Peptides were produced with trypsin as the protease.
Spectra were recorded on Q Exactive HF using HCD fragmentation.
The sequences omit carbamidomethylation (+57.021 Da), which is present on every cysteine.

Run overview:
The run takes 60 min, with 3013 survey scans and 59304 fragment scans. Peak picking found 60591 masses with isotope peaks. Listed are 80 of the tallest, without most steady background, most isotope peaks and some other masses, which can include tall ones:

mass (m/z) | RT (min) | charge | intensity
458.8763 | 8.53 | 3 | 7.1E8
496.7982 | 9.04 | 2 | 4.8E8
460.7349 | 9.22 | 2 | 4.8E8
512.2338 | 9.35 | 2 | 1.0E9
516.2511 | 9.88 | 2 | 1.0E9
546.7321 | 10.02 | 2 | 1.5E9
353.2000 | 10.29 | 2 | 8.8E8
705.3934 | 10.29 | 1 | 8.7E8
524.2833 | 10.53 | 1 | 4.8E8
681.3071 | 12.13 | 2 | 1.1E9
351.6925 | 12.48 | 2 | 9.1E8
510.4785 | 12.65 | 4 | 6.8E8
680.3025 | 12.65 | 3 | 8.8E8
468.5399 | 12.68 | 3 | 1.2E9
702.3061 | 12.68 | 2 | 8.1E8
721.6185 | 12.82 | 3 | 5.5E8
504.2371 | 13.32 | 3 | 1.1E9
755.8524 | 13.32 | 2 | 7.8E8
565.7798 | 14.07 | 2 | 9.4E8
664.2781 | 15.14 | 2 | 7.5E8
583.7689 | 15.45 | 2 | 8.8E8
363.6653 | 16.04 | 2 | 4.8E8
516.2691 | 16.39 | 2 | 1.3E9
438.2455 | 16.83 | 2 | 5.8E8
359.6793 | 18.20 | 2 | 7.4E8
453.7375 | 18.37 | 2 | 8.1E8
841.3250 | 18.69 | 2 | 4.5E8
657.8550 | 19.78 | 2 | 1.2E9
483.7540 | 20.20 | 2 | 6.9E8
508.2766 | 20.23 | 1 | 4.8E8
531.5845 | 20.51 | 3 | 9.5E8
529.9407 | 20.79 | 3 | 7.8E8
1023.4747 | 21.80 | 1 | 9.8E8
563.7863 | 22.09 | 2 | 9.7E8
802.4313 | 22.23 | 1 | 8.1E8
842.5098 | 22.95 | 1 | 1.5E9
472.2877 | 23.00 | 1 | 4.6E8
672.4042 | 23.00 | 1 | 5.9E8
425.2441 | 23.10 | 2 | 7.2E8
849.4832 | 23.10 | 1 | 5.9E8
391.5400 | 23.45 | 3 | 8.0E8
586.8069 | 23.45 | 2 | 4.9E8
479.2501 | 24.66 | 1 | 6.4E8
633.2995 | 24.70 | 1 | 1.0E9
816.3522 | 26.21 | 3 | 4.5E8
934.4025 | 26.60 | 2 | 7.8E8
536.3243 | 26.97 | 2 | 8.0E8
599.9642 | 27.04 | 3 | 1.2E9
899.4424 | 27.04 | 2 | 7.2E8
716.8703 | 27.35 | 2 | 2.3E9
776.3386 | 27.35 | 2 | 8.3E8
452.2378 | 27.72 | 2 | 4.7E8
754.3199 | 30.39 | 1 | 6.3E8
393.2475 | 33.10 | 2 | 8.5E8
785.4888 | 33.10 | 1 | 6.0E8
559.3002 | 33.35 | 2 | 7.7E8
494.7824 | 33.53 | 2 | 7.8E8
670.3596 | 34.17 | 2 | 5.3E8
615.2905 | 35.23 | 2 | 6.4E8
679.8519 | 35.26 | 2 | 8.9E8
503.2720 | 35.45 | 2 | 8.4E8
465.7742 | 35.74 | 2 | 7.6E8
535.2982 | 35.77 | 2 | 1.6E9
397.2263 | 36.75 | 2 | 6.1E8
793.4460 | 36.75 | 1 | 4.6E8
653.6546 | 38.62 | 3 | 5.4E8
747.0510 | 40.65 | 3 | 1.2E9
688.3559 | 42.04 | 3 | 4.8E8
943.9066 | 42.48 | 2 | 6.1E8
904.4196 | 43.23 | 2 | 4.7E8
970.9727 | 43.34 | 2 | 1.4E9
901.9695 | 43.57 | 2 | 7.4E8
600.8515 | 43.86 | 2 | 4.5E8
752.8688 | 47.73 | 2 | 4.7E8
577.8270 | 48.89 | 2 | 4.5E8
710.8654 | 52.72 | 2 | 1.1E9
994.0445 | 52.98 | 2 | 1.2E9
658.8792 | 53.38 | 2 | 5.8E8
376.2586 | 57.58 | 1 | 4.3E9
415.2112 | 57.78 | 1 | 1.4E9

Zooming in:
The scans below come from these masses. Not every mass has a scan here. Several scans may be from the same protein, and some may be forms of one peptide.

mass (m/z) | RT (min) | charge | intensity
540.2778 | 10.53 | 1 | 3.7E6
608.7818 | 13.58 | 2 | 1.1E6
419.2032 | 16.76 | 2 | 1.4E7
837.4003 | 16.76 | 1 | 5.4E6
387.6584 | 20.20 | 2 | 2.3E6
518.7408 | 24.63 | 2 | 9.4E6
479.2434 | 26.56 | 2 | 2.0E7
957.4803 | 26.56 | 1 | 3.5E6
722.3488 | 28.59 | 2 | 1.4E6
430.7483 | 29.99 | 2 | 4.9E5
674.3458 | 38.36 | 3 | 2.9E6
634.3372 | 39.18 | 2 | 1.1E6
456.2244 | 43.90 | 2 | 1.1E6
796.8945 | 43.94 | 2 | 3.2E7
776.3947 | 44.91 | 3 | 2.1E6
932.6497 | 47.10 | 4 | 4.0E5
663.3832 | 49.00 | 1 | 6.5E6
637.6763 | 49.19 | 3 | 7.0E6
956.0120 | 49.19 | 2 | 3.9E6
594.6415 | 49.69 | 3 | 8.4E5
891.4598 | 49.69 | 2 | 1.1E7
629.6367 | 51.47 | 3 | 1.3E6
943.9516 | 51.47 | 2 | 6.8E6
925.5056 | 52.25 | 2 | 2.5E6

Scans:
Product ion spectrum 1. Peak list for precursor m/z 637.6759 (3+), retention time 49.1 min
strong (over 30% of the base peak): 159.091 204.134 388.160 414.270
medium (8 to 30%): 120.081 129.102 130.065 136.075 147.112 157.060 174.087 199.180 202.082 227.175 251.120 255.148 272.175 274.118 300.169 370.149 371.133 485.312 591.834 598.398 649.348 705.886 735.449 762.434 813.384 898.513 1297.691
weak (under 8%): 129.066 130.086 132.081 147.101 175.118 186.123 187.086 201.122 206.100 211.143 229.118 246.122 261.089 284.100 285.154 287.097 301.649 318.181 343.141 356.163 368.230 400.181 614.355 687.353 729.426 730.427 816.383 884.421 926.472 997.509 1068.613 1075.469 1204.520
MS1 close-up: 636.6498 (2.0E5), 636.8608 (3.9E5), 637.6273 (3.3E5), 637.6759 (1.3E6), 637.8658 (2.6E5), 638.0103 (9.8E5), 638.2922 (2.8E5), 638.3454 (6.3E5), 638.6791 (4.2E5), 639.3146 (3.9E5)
Putative peptide: NSWIIDNGIYHIAPLGK (confidence 99%)
Labelled peaks: {"129.10": "y1-H2O", "130.09": "y1-NH3", "136.08": "immonium Y", "147.11": "y1", "159.09": "immonium W", "174.09": "a2", "186.12": "y2-H2O", "199.18": "int II-CO", "201.12": "int ID-CO", "202.08": "b2", "204.13": "y2", "211.14": "int PL", "227.18": "int II", "229.12": "int ID", "246.12": "int SW-CO", "272.18": "int WI-CO", "274.12": "int SW", "285.15": "int NGI", "287.10": "int DNG", "300.17": "int WI", "368.23": "y7++", "370.15": "b3-H2O", "371.13": "b3-NH3", "388.16": "b3", "400.18": "int IDNG", "414.27": "y4", "485.31": "y5", "591.83": "y11++", "598.40": "y6", "649.35": "y12++", "705.89": "y13++", "735.45": "y7", "762.43": "y14++", "898.51": "y8", "1068.61": "y10", "1297.69": "y12"}

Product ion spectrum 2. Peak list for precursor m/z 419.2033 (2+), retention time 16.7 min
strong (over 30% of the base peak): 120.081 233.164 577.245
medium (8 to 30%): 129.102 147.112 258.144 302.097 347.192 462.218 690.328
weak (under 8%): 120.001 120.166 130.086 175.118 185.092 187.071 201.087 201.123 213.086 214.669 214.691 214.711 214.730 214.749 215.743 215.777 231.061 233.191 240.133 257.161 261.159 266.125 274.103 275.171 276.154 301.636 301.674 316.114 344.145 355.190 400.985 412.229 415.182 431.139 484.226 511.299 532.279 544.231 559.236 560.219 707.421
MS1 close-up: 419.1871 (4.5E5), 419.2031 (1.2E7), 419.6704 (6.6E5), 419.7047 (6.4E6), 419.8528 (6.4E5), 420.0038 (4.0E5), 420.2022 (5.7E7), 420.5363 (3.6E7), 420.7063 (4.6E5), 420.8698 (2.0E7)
Putative peptide: FLDDAEK (confidence 99%)
Labelled peaks: {"120.08": "immonium F", "129.10": "y1-H2O", "130.09": "y1-NH3", "147.11": "y1", "187.07": "int DA", "201.09": "int AE", "231.06": "int DD", "233.16": "a2", "258.14": "y2-H2O", "261.16": "b2", "276.15": "y2", "302.10": "int DDA", "316.11": "int DAE", "344.15": "int LDD", "347.19": "y3", "415.18": "int LDDA", "431.14": "int DDAE", "462.22": "y4", "559.24": "y5-H2O", "560.22": "y5-NH3", "577.25": "y5", "690.33": "y6"}

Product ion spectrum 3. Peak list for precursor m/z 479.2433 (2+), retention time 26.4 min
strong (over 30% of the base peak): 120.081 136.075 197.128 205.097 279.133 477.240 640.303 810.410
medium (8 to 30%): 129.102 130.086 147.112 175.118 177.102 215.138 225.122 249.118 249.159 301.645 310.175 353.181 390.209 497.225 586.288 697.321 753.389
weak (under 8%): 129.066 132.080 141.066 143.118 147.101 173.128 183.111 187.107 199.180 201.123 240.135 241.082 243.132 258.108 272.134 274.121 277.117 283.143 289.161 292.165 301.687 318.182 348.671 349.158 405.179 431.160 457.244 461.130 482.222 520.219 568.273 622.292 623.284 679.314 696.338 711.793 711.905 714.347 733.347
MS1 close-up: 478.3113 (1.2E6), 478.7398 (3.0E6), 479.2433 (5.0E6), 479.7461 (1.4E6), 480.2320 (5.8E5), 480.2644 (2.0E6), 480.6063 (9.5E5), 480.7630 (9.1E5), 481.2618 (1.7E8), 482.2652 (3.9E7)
Putative peptide: FGLYSTNR (confidence 99%)
Labelled peaks: {"120.08": "immonium F", "136.08": "immonium Y", "175.12": "y1", "177.10": "a2", "205.10": "b2", "272.13": "y2-NH3", "289.16": "y2", "318.18": "b3", "390.21": "y3", "477.24": "y4", "568.27": "b5", "622.29": "y5-H2O", "623.28": "y5-NH3", "640.30": "y5", "753.39": "y6", "810.41": "y7"}

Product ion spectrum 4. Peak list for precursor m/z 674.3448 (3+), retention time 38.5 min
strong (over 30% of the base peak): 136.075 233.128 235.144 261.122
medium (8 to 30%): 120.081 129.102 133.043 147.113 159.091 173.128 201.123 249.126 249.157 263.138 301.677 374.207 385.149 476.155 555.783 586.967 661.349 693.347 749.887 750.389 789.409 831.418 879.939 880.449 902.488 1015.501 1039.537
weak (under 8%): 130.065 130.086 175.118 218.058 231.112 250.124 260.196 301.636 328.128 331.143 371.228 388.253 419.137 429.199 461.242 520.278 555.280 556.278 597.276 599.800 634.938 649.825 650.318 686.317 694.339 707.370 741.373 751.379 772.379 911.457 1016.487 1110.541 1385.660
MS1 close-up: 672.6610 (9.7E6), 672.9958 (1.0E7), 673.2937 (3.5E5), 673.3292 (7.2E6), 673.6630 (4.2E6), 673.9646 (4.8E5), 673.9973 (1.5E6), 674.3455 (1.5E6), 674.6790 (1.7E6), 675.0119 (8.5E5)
Putative peptide: VYPYLSMQHLQSADQIK (confidence 99%)
Labelled peaks: {"129.10": "y1-H2O", "130.09": "y1-NH3", "136.08": "immonium Y", "147.11": "y1", "173.13": "int LS-CO", "201.12": "int LS", "233.13": "int YP-CO", "235.14": "a2", "260.20": "y2", "261.12": "int YP", "263.14": "b2", "371.23": "y3-NH3", "374.21": "int PYL", "388.25": "y3", "520.28": "y9++", "586.97": "y15+++", "649.83": "y11++", "661.35": "y6", "693.35": "y12++", "741.37": "y13-NH3++", "749.89": "y13++", "750.39": "y13++ iso1", "772.38": "y7-NH3", "789.41": "y7", "831.42": "y14++", "879.94": "y15++", "880.45": "y15++ iso1", "902.49": "y8", "1039.54": "y9", "1385.66": "y12"}

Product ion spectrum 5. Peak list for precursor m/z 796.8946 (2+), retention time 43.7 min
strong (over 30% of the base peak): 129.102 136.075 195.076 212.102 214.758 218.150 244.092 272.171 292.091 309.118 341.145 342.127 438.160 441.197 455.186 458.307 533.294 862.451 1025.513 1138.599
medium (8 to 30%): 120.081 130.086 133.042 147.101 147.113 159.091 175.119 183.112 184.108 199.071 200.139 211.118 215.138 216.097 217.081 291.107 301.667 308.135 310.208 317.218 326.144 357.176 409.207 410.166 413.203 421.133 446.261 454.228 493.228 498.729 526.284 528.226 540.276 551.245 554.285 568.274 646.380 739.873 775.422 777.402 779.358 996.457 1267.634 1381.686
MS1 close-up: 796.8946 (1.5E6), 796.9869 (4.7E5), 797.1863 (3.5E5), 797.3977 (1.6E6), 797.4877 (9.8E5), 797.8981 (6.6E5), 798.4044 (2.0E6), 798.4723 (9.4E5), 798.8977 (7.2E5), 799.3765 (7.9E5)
Putative peptide: NPNEIYSEISEVAK (confidence 99%)
Labelled peaks: {"129.10": "y1-H2O", "130.09": "y1-NH3", "136.08": "immonium Y", "147.11": "y1", "184.11": "a2", "195.08": "b2-NH3", "199.07": "int SE-H2O", "200.14": "y2-H2O", "212.10": "b2", "216.10": "int NE-CO", "217.08": "int SE", "218.15": "y2", "244.09": "int NE", "308.14": "b3-H2O", "309.12": "b3-NH3", "317.22": "y3", "326.14": "b3", "341.15": "int PNE", "357.18": "int NEI", "438.16": "b4-NH3", "446.26": "y4", "454.23": "int PNEI", "455.19": "b4", "493.23": "int EIYS", "533.29": "y5", "540.28": "a5", "551.25": "b5-NH3", "568.27": "b5", "646.38": "y6", "739.87": "y13++", "775.42": "y7", "862.45": "y8", "1025.51": "y9", "1138.60": "y10", "1267.63": "y11", "1381.69": "y12"}

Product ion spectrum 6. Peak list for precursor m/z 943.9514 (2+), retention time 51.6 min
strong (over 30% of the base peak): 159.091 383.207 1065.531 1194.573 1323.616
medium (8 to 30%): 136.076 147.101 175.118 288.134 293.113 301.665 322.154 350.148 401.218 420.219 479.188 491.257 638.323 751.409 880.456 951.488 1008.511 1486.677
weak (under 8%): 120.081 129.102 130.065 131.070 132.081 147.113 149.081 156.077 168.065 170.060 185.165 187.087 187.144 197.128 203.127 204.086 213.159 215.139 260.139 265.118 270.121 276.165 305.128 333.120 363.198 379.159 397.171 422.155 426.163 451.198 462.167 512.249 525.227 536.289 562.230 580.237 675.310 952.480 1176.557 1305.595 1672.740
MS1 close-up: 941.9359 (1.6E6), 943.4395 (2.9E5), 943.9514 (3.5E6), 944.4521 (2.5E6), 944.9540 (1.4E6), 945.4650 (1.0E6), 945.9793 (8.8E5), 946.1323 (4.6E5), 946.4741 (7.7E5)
Putative peptide: LTWYEEGGAELFAGSTR (confidence 99%)
Labelled peaks: {"120.08": "immonium F", "136.08": "immonium Y", "159.09": "immonium W", "175.12": "y1", "187.14": "a2", "197.13": "b2-H2O", "215.14": "b2", "260.14": "int TW-CO", "265.12": "int YE-CO", "270.12": "int TW-H2O", "276.17": "y2", "288.13": "int TW", "293.11": "int YE", "322.15": "int WY-CO", "350.15": "int WY", "363.20": "y3", "383.21": "b3-H2O", "401.22": "b3", "420.22": "y4", "422.16": "int YEE", "451.20": "int TWY", "479.19": "int WYE", "491.26": "y5", "580.24": "int TWYE", "638.32": "y6", "675.31": "b5-H2O", "751.41": "y7", "880.46": "y8", "951.49": "y9", "1008.51": "y10", "1065.53": "y11", "1176.56": "y12-H2O", "1194.57": "y12", "1305.60": "y13-H2O", "1323.62": "y13", "1486.68": "y14"}

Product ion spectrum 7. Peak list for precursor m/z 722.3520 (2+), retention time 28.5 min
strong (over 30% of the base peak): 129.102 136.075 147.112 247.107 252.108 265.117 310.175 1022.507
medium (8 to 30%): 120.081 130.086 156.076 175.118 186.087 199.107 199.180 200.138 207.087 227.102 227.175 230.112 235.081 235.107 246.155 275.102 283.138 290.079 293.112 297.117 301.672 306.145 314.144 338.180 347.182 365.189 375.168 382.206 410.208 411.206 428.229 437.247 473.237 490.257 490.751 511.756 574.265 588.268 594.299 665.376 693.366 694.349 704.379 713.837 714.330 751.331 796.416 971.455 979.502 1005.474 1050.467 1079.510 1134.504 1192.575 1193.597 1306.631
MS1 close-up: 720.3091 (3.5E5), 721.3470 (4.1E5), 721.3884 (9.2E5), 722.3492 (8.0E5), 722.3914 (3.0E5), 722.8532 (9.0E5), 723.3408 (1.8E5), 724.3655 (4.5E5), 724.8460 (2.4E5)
Putative peptide: HNLTQVYDYYK (confidence 99%)
Labelled peaks: {"129.10": "y1-H2O", "130.09": "y1-NH3", "136.08": "immonium Y", "147.11": "y1", "235.08": "b2-NH3", "252.11": "b2", "310.18": "y2", "338.18": "b6-H2O++", "347.18": "b6++", "365.19": "b3", "473.24": "y3", "588.27": "y4", "594.30": "b5", "693.37": "b6", "713.84": "prec-NH3++", "751.33": "y5", "971.46": "b8", "1079.51": "y8", "1134.50": "b9", "1192.58": "y9", "1306.63": "y10"}

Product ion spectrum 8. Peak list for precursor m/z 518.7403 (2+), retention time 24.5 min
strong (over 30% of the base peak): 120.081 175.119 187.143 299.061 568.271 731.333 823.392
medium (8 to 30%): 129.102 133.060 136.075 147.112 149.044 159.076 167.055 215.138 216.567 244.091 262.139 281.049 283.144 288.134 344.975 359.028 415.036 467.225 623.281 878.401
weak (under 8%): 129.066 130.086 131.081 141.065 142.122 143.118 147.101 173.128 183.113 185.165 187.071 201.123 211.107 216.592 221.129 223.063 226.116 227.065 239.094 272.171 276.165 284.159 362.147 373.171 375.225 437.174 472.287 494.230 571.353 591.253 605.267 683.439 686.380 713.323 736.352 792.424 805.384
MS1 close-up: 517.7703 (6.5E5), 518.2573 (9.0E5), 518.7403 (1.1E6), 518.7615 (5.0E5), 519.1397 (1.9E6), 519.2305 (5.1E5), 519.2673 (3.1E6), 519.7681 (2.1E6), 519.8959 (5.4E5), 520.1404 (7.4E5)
Putative peptide: GTFYTYER (confidence 99%)
Labelled peaks: {"120.08": "immonium F", "131.08": "a2", "136.08": "immonium Y", "141.07": "b2-H2O", "159.08": "b2", "175.12": "y1", "288.13": "b3-H2O", "467.23": "y3", "568.27": "y4", "713.32": "y5-H2O", "731.33": "y5", "878.40": "y6"}

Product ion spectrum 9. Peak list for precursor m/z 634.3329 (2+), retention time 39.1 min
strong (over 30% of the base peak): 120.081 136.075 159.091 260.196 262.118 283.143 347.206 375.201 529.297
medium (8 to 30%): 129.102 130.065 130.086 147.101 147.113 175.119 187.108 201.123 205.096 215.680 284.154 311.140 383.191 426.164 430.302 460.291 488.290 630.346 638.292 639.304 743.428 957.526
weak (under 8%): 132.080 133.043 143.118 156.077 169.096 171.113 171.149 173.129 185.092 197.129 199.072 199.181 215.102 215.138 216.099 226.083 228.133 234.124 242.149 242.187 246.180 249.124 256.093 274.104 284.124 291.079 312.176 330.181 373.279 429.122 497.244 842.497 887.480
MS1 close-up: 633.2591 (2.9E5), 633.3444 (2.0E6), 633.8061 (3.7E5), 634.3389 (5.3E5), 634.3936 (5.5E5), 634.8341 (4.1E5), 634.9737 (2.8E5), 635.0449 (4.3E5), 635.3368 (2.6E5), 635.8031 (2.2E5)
Putative peptide: YFDVITPGEVK (confidence 99%)
Labelled peaks: {"120.08": "immonium F", "129.10": "y1-H2O", "130.09": "y1-NH3", "136.08": "immonium Y", "147.11": "y1", "187.11": "int DV-CO", "197.13": "int IT-H2O", "215.10": "int DV", "215.14": "int IT", "246.18": "y2", "283.14": "a2", "284.12": "int PGE", "311.14": "b2", "383.19": "int PGEV", "426.16": "b3", "529.30": "y5", "630.35": "y6", "743.43": "y7", "842.50": "y8", "957.53": "y9"}

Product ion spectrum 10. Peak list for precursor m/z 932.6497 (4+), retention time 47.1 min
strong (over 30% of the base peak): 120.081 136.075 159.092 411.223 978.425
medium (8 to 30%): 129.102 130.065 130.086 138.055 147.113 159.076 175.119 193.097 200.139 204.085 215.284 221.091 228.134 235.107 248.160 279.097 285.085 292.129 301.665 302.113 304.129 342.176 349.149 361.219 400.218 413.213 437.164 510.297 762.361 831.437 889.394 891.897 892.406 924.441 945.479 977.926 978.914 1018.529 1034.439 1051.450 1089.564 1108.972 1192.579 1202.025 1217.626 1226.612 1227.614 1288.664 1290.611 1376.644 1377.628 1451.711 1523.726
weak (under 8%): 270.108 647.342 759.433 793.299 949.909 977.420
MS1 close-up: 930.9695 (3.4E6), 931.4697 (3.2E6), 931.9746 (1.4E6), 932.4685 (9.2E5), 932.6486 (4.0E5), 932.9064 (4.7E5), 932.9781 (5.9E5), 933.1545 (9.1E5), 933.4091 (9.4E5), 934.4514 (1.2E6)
Putative peptide: GTYDPDGSIAGYQWDFGDGSDFSSEQNPSHVYTK (confidence 99%)
Labelled peaks: {"120.08": "immonium F", "129.10": "y1-H2O", "130.09": "y1-NH3", "136.08": "immonium Y", "147.11": "y1", "159.08": "b2", "159.09": "immonium W", "193.10": "int GY-CO", "221.09": "int GY", "235.11": "int FS", "248.16": "y2", "270.11": "int PDG", "279.10": "int YD", "292.13": "int YQ", "302.11": "int WD", "304.13": "b3-H2O", "349.15": "int GYQ", "411.22": "y3", "437.16": "b4", "510.30": "y4", "647.34": "y5", "762.36": "y13++", "793.30": "b8", "831.44": "y7", "891.90": "y16++", "892.41": "y16++ iso1", "945.48": "y8", "977.42": "b10", "977.93": "y18++", "978.43": "y18++ iso1", "1034.44": "b11", "1051.45": "y19++", "1108.97": "y20++", "1202.03": "y21++", "1376.64": "y12", "1523.73": "y13"}

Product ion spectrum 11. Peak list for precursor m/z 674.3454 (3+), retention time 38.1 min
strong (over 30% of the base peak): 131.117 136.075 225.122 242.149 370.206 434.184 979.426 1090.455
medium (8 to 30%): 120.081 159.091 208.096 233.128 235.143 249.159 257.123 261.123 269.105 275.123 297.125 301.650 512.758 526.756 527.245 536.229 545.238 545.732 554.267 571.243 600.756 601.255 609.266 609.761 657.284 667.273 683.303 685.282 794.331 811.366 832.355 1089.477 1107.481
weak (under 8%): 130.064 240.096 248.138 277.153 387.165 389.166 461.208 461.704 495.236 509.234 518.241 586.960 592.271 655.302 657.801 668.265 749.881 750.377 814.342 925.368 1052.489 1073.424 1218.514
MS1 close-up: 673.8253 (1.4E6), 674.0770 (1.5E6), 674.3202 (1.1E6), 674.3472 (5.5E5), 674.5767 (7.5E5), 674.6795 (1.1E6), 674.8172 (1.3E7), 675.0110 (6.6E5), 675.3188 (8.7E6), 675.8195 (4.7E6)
Putative peptide: VYPYLSMQHLQSADQIK (confidence 60%)
Labelled peaks: {"136.08": "immonium Y", "235.14": "a2", "749.88": "y13++", "750.38": "y13++ iso1"}

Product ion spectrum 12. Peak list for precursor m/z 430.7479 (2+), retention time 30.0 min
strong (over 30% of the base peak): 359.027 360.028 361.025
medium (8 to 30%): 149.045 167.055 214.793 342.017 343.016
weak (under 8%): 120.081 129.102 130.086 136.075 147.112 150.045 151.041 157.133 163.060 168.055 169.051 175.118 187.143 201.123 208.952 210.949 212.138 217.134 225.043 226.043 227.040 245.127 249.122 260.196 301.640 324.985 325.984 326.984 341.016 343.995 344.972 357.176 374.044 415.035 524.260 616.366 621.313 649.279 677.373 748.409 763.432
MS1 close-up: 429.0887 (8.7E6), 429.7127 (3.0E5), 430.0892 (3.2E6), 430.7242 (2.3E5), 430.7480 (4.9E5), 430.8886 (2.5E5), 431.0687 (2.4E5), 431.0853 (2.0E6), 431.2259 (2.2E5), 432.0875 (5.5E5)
Putative peptide: PFINELK (confidence 35%)
Labelled peaks: {"120.08": "immonium F", "129.10": "y1-H2O", "130.09": "y1-NH3", "147.11": "y1", "217.13": "a2", "245.13": "b2", "260.20": "y2", "616.37": "y5", "763.43": "y6"}

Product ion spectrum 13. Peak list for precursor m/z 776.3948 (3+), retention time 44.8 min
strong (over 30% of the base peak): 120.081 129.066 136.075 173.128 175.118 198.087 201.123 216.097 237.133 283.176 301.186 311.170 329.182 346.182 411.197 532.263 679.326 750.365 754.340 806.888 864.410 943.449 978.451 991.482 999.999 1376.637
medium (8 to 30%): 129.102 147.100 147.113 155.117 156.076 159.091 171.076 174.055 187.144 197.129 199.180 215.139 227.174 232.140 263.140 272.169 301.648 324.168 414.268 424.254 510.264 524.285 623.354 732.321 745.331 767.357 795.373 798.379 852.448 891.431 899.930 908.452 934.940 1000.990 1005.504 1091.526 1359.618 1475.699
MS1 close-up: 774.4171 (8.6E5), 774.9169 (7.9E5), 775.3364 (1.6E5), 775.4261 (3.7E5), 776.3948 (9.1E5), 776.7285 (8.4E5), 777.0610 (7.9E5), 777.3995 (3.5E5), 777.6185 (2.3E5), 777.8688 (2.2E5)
Putative peptide: GASIISSVHVGNNLNNAFWNGR (confidence 99%)
Labelled peaks: {"120.08": "immonium F", "129.07": "b2", "159.09": "immonium W", "173.13": "int SI-CO", "175.12": "y1", "198.09": "b3-H2O", "199.18": "int II-CO", "201.12": "int SI", "216.10": "b3", "227.17": "int II", "232.14": "y2", "237.13": "int VH", "301.19": "a4", "311.17": "b4-H2O", "324.17": "int SVH", "329.18": "b4", "346.18": "y3", "411.20": "int SSVH", "424.25": "b5-H2O", "532.26": "y4", "679.33": "y5", "750.37": "y6", "798.38": "y14-NH3++", "806.89": "y14++", "852.45": "b9", "864.41": "y7", "891.43": "y16-NH3++", "899.93": "y16++", "934.94": "y17-NH3++", "943.45": "y17++", "978.45": "y8", "991.48": "b19++", "1000.00": "y18++", "1091.53": "y9", "1359.62": "y12-NH3", "1376.64": "y12", "1475.70": "y13"}

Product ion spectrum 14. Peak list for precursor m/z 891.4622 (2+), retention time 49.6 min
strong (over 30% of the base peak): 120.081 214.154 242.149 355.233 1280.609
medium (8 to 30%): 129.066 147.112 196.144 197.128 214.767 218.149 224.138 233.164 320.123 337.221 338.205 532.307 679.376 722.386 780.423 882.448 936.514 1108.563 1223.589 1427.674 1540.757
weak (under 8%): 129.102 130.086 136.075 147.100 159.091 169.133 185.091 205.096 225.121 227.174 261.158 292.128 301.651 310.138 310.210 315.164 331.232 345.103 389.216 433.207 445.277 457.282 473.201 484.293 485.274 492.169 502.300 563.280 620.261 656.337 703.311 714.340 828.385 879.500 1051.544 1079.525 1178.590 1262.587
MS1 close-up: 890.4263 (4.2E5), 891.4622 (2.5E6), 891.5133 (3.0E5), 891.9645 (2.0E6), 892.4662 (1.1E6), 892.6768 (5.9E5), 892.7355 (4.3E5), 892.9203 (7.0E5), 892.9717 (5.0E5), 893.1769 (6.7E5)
Putative peptide: QILFGDGDGVTFSNLAK (confidence 99%)
Labelled peaks: {"120.08": "immonium F", "129.10": "y1-H2O", "130.09": "y1-NH3", "147.11": "y1", "205.10": "int FG", "214.15": "a2", "218.15": "y2", "224.14": "b2-H2O", "225.12": "b2-NH3", "227.17": "int IL", "233.16": "int LF-CO", "242.15": "b2", "261.16": "int LF", "315.16": "int SNL", "320.12": "int FGD", "331.23": "y3", "337.22": "b3-H2O", "338.21": "b3-NH3", "345.10": "int GDGD", "355.23": "b3", "433.21": "int LFGD", "445.28": "y4", "484.29": "b4-H2O", "485.27": "b4-NH3", "502.30": "b4", "532.31": "y5", "656.34": "b6-H2O", "679.38": "y6", "714.34": "y14++", "780.42": "y7", "828.39": "b8-H2O", "882.45": "prec-H2O++", "936.51": "y9", "1051.54": "y10", "1108.56": "y11", "1223.59": "y12", "1262.59": "y13-H2O", "1280.61": "y13", "1427.67": "y14", "1540.76": "y15"}

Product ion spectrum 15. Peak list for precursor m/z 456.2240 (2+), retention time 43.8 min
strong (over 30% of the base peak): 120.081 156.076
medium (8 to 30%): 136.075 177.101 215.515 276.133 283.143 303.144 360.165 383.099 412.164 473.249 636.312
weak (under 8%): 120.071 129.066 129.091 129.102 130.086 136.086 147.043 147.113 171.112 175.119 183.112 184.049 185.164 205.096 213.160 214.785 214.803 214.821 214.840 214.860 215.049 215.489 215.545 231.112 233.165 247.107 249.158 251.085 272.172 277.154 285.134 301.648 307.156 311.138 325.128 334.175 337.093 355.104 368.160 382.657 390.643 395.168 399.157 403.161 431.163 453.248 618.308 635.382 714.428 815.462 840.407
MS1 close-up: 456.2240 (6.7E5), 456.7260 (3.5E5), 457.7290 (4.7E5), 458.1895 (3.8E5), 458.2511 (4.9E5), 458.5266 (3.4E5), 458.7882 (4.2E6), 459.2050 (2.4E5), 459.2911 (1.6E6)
Putative peptide: AGFYLGFH (confidence 99%)
Labelled peaks: {"120.08": "immonium F", "129.07": "b2", "136.08": "immonium Y", "156.08": "y1", "171.11": "int LG", "177.10": "int GF-CO", "205.10": "int GF", "249.16": "int YL-CO", "276.13": "b3", "277.15": "int YL", "283.14": "int FY-CO", "285.13": "y2-H2O", "303.14": "y2", "311.14": "int FY", "334.18": "int YLG", "360.17": "y3", "368.16": "int GFY", "473.25": "y4", "636.31": "y5", "840.41": "y7"}

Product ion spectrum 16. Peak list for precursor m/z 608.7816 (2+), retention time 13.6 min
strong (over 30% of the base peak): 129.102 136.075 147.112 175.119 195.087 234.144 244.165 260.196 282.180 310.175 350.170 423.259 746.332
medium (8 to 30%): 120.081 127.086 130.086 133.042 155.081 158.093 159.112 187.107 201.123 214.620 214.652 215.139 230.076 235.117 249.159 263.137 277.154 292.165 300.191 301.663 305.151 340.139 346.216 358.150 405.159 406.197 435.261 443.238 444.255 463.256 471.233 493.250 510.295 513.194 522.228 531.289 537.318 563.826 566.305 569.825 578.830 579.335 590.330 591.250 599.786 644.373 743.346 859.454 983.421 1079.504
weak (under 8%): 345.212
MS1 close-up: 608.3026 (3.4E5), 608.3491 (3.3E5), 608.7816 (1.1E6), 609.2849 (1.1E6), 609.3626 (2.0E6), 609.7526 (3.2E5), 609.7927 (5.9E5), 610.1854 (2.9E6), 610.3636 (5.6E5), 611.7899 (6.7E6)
Putative peptide: HGYLPNEGDSK (confidence 99%)
Labelled peaks: {"129.10": "y1-H2O", "130.09": "y1-NH3", "136.08": "immonium Y", "147.11": "y1", "195.09": "b2", "234.14": "y2", "340.14": "b3-H2O", "358.15": "b3", "406.20": "y4", "443.24": "a4", "471.23": "b4", "513.19": "int PNEGD", "746.33": "y7", "983.42": "b9", "1079.50": "y10"}

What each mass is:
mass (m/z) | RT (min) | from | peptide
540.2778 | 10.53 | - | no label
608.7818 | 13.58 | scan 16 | HGYLPNEGDSK
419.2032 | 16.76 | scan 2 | FLDDAEK
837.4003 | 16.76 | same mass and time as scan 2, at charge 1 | FLDDAEK
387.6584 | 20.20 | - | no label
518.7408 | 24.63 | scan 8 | GTFYTYER
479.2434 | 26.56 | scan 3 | FGLYSTNR
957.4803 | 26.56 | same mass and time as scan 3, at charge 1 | FGLYSTNR
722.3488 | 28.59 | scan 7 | HNLTQVYDYYK
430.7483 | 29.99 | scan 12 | PFINELK (only a guess)
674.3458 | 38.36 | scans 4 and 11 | VYPYLSMQHLQSADQIK
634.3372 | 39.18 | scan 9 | YFDVITPGEVK
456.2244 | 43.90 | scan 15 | AGFYLGFH
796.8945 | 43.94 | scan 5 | NPNEIYSEISEVAK
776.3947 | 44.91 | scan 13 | GASIISSVHVGNNLNNAFWNGR
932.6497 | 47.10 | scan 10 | GTYDPDGSIAGYQWDFGDGSDFSSEQNPSHVYTK
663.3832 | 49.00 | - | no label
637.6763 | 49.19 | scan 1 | NSWIIDNGIYHIAPLGK
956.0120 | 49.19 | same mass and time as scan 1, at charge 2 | NSWIIDNGIYHIAPLGK
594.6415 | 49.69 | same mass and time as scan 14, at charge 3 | QILFGDGDGVTFSNLAK
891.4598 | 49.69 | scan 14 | QILFGDGDGVTFSNLAK
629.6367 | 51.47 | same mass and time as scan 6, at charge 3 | LTWYEEGGAELFAGSTR
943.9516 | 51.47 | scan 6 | LTWYEEGGAELFAGSTR
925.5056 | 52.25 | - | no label